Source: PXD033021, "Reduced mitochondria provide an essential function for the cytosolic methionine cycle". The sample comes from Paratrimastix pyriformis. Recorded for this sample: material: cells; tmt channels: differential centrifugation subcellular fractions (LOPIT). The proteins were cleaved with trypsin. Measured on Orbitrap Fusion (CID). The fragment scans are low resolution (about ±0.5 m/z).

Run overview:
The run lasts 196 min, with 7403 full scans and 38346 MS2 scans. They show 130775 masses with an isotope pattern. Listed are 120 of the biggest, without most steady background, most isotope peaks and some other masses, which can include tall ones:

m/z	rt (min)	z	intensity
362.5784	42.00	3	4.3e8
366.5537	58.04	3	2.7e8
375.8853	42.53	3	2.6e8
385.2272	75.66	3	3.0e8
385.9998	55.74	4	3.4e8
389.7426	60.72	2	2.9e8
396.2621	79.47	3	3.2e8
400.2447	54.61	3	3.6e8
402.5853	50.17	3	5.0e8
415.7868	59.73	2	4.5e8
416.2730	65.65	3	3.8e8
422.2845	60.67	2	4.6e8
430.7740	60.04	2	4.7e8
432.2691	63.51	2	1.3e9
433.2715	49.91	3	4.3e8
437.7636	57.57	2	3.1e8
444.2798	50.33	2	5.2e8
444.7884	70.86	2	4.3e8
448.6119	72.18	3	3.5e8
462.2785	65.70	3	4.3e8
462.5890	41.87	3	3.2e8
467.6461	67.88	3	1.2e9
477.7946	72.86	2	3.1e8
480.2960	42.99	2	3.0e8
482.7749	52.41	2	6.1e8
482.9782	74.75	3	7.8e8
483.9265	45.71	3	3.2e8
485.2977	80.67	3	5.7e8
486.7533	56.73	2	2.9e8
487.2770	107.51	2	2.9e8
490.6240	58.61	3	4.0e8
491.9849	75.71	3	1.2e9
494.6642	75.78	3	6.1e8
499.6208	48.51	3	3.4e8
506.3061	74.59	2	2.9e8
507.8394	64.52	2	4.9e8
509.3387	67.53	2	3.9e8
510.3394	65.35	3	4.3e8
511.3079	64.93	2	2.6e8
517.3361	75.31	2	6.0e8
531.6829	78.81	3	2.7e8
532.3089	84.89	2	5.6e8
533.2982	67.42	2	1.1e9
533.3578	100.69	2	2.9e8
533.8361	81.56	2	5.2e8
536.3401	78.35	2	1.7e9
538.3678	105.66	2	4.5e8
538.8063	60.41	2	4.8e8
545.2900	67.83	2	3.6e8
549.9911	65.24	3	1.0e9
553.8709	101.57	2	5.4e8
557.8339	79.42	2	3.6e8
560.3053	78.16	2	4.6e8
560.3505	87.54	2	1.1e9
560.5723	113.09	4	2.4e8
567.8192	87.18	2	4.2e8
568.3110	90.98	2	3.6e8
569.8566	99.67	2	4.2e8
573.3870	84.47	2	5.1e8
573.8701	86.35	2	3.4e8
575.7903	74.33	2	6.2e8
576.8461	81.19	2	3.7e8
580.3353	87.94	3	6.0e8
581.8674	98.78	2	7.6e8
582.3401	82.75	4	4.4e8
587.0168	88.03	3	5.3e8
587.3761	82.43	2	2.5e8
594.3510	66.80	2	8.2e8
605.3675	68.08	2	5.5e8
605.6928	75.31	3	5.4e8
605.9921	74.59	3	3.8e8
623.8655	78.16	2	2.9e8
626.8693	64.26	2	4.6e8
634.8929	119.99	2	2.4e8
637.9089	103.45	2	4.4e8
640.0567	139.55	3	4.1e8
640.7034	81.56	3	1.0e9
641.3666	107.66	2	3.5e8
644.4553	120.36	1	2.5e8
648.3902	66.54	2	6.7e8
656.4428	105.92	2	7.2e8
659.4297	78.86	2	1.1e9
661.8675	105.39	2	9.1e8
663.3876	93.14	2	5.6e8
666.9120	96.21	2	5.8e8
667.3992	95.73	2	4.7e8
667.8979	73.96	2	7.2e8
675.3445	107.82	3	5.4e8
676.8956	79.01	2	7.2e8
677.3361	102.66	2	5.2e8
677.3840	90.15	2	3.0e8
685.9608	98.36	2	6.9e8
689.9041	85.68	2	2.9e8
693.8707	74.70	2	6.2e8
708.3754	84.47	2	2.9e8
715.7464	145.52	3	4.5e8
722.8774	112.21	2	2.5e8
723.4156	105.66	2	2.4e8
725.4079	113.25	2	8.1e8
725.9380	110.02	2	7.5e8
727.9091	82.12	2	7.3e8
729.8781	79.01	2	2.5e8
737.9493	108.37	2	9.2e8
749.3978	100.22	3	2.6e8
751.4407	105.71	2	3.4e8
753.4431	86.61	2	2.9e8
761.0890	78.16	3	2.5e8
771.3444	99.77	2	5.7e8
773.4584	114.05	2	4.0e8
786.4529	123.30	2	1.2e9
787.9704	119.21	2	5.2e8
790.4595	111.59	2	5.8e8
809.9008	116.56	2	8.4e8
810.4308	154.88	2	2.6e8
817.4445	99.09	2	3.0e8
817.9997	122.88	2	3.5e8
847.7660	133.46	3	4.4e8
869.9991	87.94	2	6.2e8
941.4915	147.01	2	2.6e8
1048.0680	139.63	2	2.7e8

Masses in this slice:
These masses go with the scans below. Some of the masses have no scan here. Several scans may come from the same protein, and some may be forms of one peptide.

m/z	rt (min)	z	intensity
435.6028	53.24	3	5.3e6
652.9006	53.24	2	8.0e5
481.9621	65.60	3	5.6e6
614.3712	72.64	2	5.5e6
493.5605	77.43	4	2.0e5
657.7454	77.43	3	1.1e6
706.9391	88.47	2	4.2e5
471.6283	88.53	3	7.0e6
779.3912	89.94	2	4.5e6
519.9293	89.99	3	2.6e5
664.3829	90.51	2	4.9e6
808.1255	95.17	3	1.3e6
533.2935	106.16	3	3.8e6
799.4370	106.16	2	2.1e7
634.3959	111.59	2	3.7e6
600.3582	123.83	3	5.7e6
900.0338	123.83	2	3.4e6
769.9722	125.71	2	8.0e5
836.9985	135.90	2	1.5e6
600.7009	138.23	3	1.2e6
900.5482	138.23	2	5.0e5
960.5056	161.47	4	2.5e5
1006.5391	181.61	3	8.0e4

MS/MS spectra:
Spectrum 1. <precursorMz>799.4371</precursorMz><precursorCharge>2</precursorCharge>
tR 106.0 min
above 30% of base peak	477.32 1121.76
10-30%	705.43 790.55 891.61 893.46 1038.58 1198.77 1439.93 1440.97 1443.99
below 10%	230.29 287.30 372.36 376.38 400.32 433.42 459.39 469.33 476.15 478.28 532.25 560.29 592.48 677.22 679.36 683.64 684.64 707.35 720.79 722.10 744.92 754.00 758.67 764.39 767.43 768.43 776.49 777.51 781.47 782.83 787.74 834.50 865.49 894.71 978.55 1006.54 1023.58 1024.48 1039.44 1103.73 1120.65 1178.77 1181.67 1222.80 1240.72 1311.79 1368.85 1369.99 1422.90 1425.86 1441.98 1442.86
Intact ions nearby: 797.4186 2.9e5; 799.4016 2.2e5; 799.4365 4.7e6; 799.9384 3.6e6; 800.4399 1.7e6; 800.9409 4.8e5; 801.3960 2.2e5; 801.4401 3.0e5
Assignments:
b8 1121.76
y2 477.32
p-H2O++ 790.55
b6 893.46
y4 705.43
y6 891.61
y8 1198.77
y7 1038.58
y3 592.48
b4 707.35
b3 560.29
b2 400.32
b7 1006.54
y1 376.38
b5 764.39
a4 679.36
b9 1222.80
y2 isotope 478.28
b1 287.30
a3 532.25
a2 372.36
a6 865.49
y5 834.50
y9 1311.79
y8-NH3 1181.67
y7 isotope 1039.44
Best match: (tmt)-GLC(cam)FGEIDTK(tmt)
P(correct): 0.99

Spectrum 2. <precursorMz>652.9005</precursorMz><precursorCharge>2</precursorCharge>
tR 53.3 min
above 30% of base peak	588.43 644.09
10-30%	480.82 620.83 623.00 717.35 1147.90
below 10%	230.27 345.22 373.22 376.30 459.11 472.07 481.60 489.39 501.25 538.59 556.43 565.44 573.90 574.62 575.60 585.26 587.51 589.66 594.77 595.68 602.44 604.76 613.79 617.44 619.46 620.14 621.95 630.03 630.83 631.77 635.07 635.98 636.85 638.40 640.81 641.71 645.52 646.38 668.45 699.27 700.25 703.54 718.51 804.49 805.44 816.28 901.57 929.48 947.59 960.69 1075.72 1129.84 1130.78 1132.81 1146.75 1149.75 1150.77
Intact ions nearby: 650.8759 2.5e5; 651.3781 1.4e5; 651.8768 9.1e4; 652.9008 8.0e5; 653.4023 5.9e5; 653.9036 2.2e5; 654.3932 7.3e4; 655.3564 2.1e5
Assignments:
p-H2O++ 644.09
y3 588.43
y6++ 480.82
b4 717.35
y1 376.30
y5 804.49
b6 929.48
y2 489.39
b4-H2O 699.27
b1 345.22
b2 501.25
y6 960.69
b4 isotope 718.51
y5 isotope 805.44
Best match: (tmt)-DRTDVLK(tmt)
P(correct): 0.99

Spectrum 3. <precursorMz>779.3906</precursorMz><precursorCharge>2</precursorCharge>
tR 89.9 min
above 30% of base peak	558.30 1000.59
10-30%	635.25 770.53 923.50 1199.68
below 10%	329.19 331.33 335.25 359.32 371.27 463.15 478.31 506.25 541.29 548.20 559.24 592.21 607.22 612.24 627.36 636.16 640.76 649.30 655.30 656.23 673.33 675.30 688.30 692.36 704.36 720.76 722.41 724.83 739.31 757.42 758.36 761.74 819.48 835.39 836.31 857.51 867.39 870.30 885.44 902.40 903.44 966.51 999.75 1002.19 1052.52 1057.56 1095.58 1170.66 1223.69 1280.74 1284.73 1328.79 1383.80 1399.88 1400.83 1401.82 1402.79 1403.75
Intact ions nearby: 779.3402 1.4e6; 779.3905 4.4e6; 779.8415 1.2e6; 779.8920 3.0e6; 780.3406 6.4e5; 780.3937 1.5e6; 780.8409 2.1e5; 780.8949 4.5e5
Assignments:
y5 558.30
b6 1000.59
p-H2O++ 770.53
b3 635.25
y8 923.50
y10 1199.68
b5 885.44
y6 673.33
y5 isotope 559.24
b4 722.41
b1 359.32
b7 1057.56
b8 1170.66
b10 1383.80
y9 1052.52
y7-NH3 819.48
b9 1284.73
b2 506.25
b5-H2O 867.39
a1 331.33
a5 857.51
y5-NH3 541.29
b4-H2O 704.36
b3 isotope 636.16
a2 478.31
Best match: (tmt)-EFESYN(deam)GINVR
P(correct): 0.99

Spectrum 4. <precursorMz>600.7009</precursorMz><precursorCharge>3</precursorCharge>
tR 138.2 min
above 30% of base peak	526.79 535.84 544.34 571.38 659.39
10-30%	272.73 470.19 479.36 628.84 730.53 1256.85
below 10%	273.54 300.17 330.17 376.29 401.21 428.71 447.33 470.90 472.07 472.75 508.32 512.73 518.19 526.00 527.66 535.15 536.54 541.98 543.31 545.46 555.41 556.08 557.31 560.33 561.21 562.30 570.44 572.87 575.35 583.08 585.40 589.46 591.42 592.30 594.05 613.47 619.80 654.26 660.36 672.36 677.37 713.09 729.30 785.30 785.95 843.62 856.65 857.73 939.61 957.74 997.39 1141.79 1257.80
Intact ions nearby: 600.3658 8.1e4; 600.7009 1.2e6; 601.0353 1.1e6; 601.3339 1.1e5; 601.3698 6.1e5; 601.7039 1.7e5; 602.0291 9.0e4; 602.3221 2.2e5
Assignments:
b9++ 571.38
b8-H2O++ 526.79
y3 544.34
y4 659.39
b8++ 535.84
y5 730.53
y3++ 272.73
b7++ 479.36
b10++ 628.84
b10 1256.85
b7-H2O++ 470.19
b7 957.74
b10-H2O++ 619.80
y9-H2O++ 556.08
b6 856.65
y2 447.33
b11++ 677.37
y1 376.29
b3 585.40
y3 isotope 545.46
b7-H2O 939.61
b6++ 428.71
y4++ 330.17
b4 672.36
y7++ 472.75
y4 isotope 660.36
b9-H2O++ 562.30
b10 isotope 1257.80
b6 isotope 857.73
Best match: (tmt)-ELISLATLADPAK(tmt)
P(correct): 0.99

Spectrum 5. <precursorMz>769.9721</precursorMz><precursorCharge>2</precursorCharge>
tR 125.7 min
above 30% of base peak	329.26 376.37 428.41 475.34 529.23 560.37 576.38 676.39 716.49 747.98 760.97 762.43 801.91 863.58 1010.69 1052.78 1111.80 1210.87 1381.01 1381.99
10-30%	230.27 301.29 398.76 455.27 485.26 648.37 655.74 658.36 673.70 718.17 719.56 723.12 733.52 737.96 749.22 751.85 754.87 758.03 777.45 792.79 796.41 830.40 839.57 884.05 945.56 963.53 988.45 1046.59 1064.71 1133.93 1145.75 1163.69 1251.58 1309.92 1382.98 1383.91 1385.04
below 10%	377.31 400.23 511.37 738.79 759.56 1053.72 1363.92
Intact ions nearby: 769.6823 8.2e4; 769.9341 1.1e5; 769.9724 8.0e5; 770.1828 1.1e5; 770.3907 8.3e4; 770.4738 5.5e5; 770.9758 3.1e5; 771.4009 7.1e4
Assignments:
y8 1210.87
y7 1111.80
y5 863.58
p-H2O++ 760.97
y1 376.37
b3 529.23
b1 329.26
y4 762.43
b2 428.41
y3 576.38
y6 1010.69
b4 676.39
y2 475.34
b8-H2O 1145.75
b7 1064.71
a1 301.29
b6 963.53
b8 1163.69
b5 777.45
b6-H2O 945.56
b4-H2O 658.36
b7-H2O 1046.59
b5-H2O 759.56
b3-H2O 511.37
a2 400.23
y1 isotope 377.31
Best match: (tmt)-VVTFTWTVK(tmt)
P(correct): 0.99

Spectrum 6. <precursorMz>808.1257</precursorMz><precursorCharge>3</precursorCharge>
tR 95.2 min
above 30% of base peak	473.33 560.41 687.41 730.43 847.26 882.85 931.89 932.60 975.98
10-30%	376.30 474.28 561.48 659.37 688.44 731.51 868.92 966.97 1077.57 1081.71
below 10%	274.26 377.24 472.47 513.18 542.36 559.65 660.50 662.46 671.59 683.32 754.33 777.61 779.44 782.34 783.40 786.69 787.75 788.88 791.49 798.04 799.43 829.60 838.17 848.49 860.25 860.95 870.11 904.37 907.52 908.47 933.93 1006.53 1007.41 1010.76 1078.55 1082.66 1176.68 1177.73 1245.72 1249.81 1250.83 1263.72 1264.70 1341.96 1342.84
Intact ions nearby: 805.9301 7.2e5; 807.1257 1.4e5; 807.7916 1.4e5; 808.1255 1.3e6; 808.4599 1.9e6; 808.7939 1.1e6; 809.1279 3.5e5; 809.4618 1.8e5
Assignments:
b14++ 847.26
b17++ 975.98
y2 473.33
b4 687.41
y3 560.41
b15++ 882.85
y5 730.43
b16++ 931.89
y4 659.37
y2 isotope 474.28
b4 isotope 688.44
y15++ 868.92
y3 isotope 561.48
b8 1081.71
y5 isotope 731.51
b17-NH3++ or b17-H2O++ 966.97
y1 376.30
y4 isotope 660.50
b8 isotope 1082.66
y11++ 671.59
b10 1249.81
y6 829.60
b10 isotope 1250.83
y11-H2O++ 662.46
y3-H2O 542.36
y1 isotope 377.24
Best match: (ac)-TSVK(tmt)PPEAPATDQVAVSPK(tmt)
P(correct): 0.99

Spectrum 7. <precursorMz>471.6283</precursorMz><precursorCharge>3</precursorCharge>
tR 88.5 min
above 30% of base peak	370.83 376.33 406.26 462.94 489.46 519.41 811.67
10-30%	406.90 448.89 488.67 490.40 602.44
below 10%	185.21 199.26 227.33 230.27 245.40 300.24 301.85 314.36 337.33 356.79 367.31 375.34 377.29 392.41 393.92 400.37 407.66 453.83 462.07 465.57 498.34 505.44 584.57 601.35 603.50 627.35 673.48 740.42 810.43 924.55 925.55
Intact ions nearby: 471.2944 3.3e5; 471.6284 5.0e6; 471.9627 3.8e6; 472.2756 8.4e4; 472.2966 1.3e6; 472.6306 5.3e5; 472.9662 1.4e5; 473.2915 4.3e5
Assignments:
b5++ 406.26
b6++ 462.94
y2 489.46
y1 376.33
b7++ 519.41
b4++ 370.83
y3 602.44
y2 isotope 490.40
y3++ 301.85
b6 924.55
y1 isotope 377.29
y4 673.48
b3 627.35
b3++ 314.36
y2++ 245.40
b4 740.42
y3 isotope 603.50
y5++ 393.92
y4++ 337.33
b1 367.31
b6 isotope 925.55
b2 498.34
Best match: (tmt)-HMELAIIK(tmt)
P(correct): 0.99

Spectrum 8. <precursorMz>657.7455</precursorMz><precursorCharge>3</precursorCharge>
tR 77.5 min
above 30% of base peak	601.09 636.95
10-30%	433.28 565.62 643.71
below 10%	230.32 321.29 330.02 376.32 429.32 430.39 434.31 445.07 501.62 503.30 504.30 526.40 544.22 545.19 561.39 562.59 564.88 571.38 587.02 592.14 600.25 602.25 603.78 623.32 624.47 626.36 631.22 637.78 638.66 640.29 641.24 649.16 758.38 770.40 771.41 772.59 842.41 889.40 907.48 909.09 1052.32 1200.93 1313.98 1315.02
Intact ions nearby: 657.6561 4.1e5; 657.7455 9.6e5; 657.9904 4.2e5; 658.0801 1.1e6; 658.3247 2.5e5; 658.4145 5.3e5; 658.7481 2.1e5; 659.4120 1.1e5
Assignments:
b7++ 601.09
b6++ 565.62
y2 433.28
y4++ 330.02
y3 561.39
b4++ 445.07
b5++ 501.62
b8 1313.98
b8 isotope 1315.02
y2 isotope 434.31
y5 771.41
y1 376.32
y5 isotope 772.59
Best match: (tmt)-TK(tmt)AELQAIPQGK(tmt)
P(correct): 0.99

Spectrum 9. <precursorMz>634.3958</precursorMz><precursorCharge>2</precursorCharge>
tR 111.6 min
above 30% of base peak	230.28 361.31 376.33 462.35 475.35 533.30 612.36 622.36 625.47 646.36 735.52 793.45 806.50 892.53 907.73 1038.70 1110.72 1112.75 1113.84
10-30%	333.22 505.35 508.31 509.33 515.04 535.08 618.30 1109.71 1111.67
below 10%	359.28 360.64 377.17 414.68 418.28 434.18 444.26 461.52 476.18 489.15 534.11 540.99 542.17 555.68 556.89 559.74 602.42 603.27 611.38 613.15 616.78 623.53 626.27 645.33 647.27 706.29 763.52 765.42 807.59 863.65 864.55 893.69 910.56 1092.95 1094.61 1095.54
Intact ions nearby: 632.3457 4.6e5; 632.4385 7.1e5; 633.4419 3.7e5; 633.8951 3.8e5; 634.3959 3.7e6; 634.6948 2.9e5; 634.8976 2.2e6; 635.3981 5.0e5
Assignments:
y6 907.73
y3 622.36
y1 376.33
b5 793.45
y4 735.52
p-H2O++ 625.47
b3 533.30
y2 475.35
b6 892.53
b4 646.36
b1 361.31
y5 806.50
b2 462.35
a1 333.22
a4 618.30
a3 505.35
y1 isotope 377.17
y3 isotope 623.53
a5 765.42
b4 isotope 647.27
b2-H2O 444.26
b3 isotope 534.11
a2 434.18
b6 isotope 893.69
a6 864.55
y1-NH3 359.28
y2 isotope 476.18
y5 isotope 807.59
Best match: (tmt)-MTALFVK(tmt)
P(correct): 0.99

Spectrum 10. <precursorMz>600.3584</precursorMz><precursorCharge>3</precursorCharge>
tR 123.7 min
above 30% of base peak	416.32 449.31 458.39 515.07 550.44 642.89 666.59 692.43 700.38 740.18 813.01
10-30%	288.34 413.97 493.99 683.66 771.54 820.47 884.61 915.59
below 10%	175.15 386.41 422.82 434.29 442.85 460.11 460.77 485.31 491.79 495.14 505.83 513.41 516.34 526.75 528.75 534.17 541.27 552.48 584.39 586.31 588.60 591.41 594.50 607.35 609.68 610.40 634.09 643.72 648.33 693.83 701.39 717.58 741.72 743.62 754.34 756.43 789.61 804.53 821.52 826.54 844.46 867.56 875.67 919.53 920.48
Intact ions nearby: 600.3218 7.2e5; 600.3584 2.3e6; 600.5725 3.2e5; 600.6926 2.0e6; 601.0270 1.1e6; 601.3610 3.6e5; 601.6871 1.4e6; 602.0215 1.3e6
Assignments:
b11++ 642.89
b8++ 515.07
b9++ 550.44
b12++ 692.43
b7-H2O++ 449.31
y6 700.38
y3 416.32
b14++ 813.01
b7++ 458.39
y7 771.54
y2 288.34
b7 915.59
y8 884.61
b12-H2O++ 683.66
y5 586.31
y8++ 442.85
b5 743.62
b3 513.41
y6 isotope 701.39
y1 175.15
b6-H2O 826.54
b6 844.46
Best match: (tmt)-ALVTETALANAVQLR
P(correct): 0.99

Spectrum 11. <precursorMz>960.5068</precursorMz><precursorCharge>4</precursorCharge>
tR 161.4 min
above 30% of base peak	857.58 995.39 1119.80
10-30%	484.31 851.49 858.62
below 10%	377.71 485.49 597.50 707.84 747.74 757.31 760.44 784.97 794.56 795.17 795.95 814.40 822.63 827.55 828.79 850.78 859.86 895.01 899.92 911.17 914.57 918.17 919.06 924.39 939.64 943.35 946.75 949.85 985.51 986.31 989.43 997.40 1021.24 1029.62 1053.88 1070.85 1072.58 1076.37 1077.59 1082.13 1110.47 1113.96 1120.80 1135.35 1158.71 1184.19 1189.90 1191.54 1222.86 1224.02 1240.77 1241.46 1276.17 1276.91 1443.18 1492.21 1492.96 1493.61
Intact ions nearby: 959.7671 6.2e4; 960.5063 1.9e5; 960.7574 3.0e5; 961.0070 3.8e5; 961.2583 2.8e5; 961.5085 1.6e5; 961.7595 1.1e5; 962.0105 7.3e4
Assignments:
y7 857.58
b23+++ 851.49
y7 isotope 858.62
y4 484.31
y4 isotope 485.49
b18++ 1029.62
b17++ 986.31
b15++ 899.92
Best match: (tmt)-LLLDHGADVNHPDGDGDSPLIVAMSNVPYLPLVR
P(correct): 0.90

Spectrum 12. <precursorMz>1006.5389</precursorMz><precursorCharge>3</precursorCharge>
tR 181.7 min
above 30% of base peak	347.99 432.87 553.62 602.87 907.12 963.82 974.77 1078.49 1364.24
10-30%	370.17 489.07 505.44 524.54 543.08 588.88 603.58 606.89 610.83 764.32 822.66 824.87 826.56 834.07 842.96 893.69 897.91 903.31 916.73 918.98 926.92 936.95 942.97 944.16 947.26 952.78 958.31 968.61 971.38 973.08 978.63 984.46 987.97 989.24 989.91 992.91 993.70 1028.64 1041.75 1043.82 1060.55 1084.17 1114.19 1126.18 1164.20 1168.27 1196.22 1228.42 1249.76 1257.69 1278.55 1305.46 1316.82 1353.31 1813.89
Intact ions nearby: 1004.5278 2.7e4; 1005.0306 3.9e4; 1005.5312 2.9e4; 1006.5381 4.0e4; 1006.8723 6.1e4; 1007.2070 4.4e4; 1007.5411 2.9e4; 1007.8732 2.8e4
Assignments: nothing assigned
Best match: none found

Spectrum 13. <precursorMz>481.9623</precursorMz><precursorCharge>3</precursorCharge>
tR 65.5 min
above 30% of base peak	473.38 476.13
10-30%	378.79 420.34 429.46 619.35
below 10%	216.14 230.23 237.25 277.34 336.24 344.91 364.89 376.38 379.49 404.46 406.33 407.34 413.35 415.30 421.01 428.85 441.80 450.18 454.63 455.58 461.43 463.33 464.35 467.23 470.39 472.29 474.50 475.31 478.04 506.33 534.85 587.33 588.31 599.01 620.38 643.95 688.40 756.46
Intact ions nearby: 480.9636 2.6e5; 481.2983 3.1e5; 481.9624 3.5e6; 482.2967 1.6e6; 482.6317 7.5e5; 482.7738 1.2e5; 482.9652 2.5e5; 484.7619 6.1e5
Assignments:
p-H2O+++ 476.13
y2 473.38
b4++ 378.79
b5++ 429.46
b3 619.35
b5-H2O++ 420.34
y3 587.33
y4 688.40
b4 756.46
y1 376.38
b2 506.33
y2 isotope 474.50
y2++ 237.25
b3 isotope 620.38
y5++ 413.35
y3 isotope 588.31
Best match: (tmt)-LYIHTNPK(tmt)
P(correct): 0.99

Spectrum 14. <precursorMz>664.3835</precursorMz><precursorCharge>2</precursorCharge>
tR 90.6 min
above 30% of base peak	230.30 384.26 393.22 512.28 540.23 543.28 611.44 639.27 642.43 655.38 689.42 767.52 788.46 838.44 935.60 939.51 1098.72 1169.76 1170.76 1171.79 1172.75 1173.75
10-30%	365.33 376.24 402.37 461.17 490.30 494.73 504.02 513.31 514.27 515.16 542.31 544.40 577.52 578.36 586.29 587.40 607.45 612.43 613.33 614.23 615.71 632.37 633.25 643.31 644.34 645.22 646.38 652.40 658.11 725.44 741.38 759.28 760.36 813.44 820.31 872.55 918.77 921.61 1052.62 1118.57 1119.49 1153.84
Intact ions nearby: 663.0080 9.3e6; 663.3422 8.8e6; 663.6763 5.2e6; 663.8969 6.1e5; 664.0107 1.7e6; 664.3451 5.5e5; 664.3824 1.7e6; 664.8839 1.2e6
Assignments:
p-H2O++ 655.38
y8 935.60
a3 611.44
b2 540.23
b1 393.22
b3 639.27
b4 767.52
y7 788.46
a2 512.28
y6 689.42
b5 838.44
b6 939.51
a1 365.33
y4 490.30
b7 1052.62
Best match: (tmt)-YFVQATITR
P(correct): 0.99

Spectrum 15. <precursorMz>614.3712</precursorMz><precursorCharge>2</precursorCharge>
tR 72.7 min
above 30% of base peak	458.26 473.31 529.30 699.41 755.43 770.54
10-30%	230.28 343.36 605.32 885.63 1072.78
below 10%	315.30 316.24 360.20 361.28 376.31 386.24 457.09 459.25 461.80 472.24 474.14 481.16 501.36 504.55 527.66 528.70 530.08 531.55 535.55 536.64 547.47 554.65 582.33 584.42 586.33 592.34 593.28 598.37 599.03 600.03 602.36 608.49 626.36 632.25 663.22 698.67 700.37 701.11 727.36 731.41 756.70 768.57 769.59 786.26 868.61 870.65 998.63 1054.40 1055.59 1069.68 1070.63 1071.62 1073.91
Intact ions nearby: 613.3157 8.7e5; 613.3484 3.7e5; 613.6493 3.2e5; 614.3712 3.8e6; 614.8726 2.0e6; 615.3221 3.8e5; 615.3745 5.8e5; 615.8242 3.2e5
Assignments:
b2 458.26
y2 473.31
y5 770.54
b5 755.43
y4 699.41
b3 529.30
y6 885.63
p-H2O++ 605.32
b1 343.36
a1 315.30
b2 isotope 459.25
y2 isotope 474.14
a3 501.36
a5 727.36
y3 602.36
y1 376.31
y3-H2O 584.42
b4 626.36
a4 598.37
y4 isotope 700.37
Best match: (tmt)-LDAPEPK(tmt)
P(correct): 0.99

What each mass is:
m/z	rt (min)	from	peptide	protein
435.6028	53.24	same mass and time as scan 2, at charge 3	(tmt)-DRTDVLK(tmt)	Phospholipase B-like (A0ABQ8UPQ3)
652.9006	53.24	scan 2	(tmt)-DRTDVLK(tmt)	Phospholipase B-like (A0ABQ8UPQ3)
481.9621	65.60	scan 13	(tmt)-LYIHTNPK(tmt)	Phospholipase B-like (A0ABQ8UPQ3)
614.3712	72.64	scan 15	(tmt)-LDAPEPK(tmt)	Dynein heavy chain 5 (A0ABQ8UM14)
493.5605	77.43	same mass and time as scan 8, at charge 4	(tmt)-TK(tmt)AELQAIPQGK(tmt)	Dynein heavy chain 5 (A0ABQ8UM14)
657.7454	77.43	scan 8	(tmt)-TK(tmt)AELQAIPQGK(tmt)	Dynein heavy chain 5 (A0ABQ8UM14)
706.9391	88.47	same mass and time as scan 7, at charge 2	(tmt)-HMELAIIK(tmt)	Vacuolar protein sorting 26 (Vps26) (A0ABQ8U997)
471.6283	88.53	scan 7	(tmt)-HMELAIIK(tmt)	Vacuolar protein sorting 26 (Vps26) (A0ABQ8U997)
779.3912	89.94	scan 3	(tmt)-EFESYN(deam)GINVR	Vacuolar protein sorting 26 (Vps26) (A0ABQ8U997)
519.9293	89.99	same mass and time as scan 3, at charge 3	(tmt)-EFESYN(deam)GINVR	Vacuolar protein sorting 26 (Vps26) (A0ABQ8U997)
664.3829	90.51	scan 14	(tmt)-YFVQATITR	Vacuolar protein sorting 26 (Vps26) (A0ABQ8U997)
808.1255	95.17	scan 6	(ac)-TSVK(tmt)PPEAPATDQVAVSPK(tmt)	Ubiquitin carboxyl-terminal hydrolase 13 (A0ABQ8U731)
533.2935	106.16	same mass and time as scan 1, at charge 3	(tmt)-GLC(cam)FGEIDTK(tmt)	Phospholipase B-like (A0ABQ8UPQ3)
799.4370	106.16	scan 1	(tmt)-GLC(cam)FGEIDTK(tmt)	Phospholipase B-like (A0ABQ8UPQ3)
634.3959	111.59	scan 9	(tmt)-MTALFVK(tmt)	Dynein heavy chain 5 (A0ABQ8UM14)
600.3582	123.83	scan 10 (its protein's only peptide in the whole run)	(tmt)-ALVTETALANAVQLR	purine-nucleoside phosphorylase (A0ABQ8UQF9) (rests on one peptide)
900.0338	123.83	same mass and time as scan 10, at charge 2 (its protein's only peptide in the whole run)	(tmt)-ALVTETALANAVQLR	purine-nucleoside phosphorylase (A0ABQ8UQF9) (rests on one peptide)
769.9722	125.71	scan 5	(tmt)-VVTFTWTVK(tmt)	Ubiquitin carboxyl-terminal hydrolase 13 (A0ABQ8U731)
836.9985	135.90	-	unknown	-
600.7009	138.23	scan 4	(tmt)-ELISLATLADPAK(tmt)	Ubiquitin carboxyl-terminal hydrolase 13 (A0ABQ8U731)
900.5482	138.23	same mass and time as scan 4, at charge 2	(tmt)-ELISLATLADPAK(tmt)	Ubiquitin carboxyl-terminal hydrolase 13 (A0ABQ8U731)
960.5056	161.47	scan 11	(tmt)-LLLDHGADVNHPDGDGDSPLIVAMSNVPYLPLVR	B30.2/SPRY domain-containing protein (A0ABQ8UBA0)
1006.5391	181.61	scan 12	unknown	-

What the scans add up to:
- Scans 1, 2 and 13: 3 peptides of Phospholipase B-like (PAPYR_3662, A0ABQ8UPQ3). These scans cover residues 60-67, 375-381 and 483-492 of its 608 residues.
- Scans 3, 7 and 14: 3 peptides of Vacuolar protein sorting 26 (Vps26) (PAPYR_9105, A0ABQ8U997). These scans cover residues 118-128, 131-139 and 208-215 of its 301 residues.
- Scans 4, 5 and 6: 3 peptides of Ubiquitin carboxyl-terminal hydrolase 13 (PAPYR_10746, A0ABQ8U731). These scans cover residues 2-20, 29-37 and 136-148 of its 782 residues.
- Scans 8, 9 and 15: 3 peptides of Dynein heavy chain 5 (PAPYR_5946, A0ABQ8UM14). These scans cover residues 204-210, 374-380 and 428-439 of its 512 residues.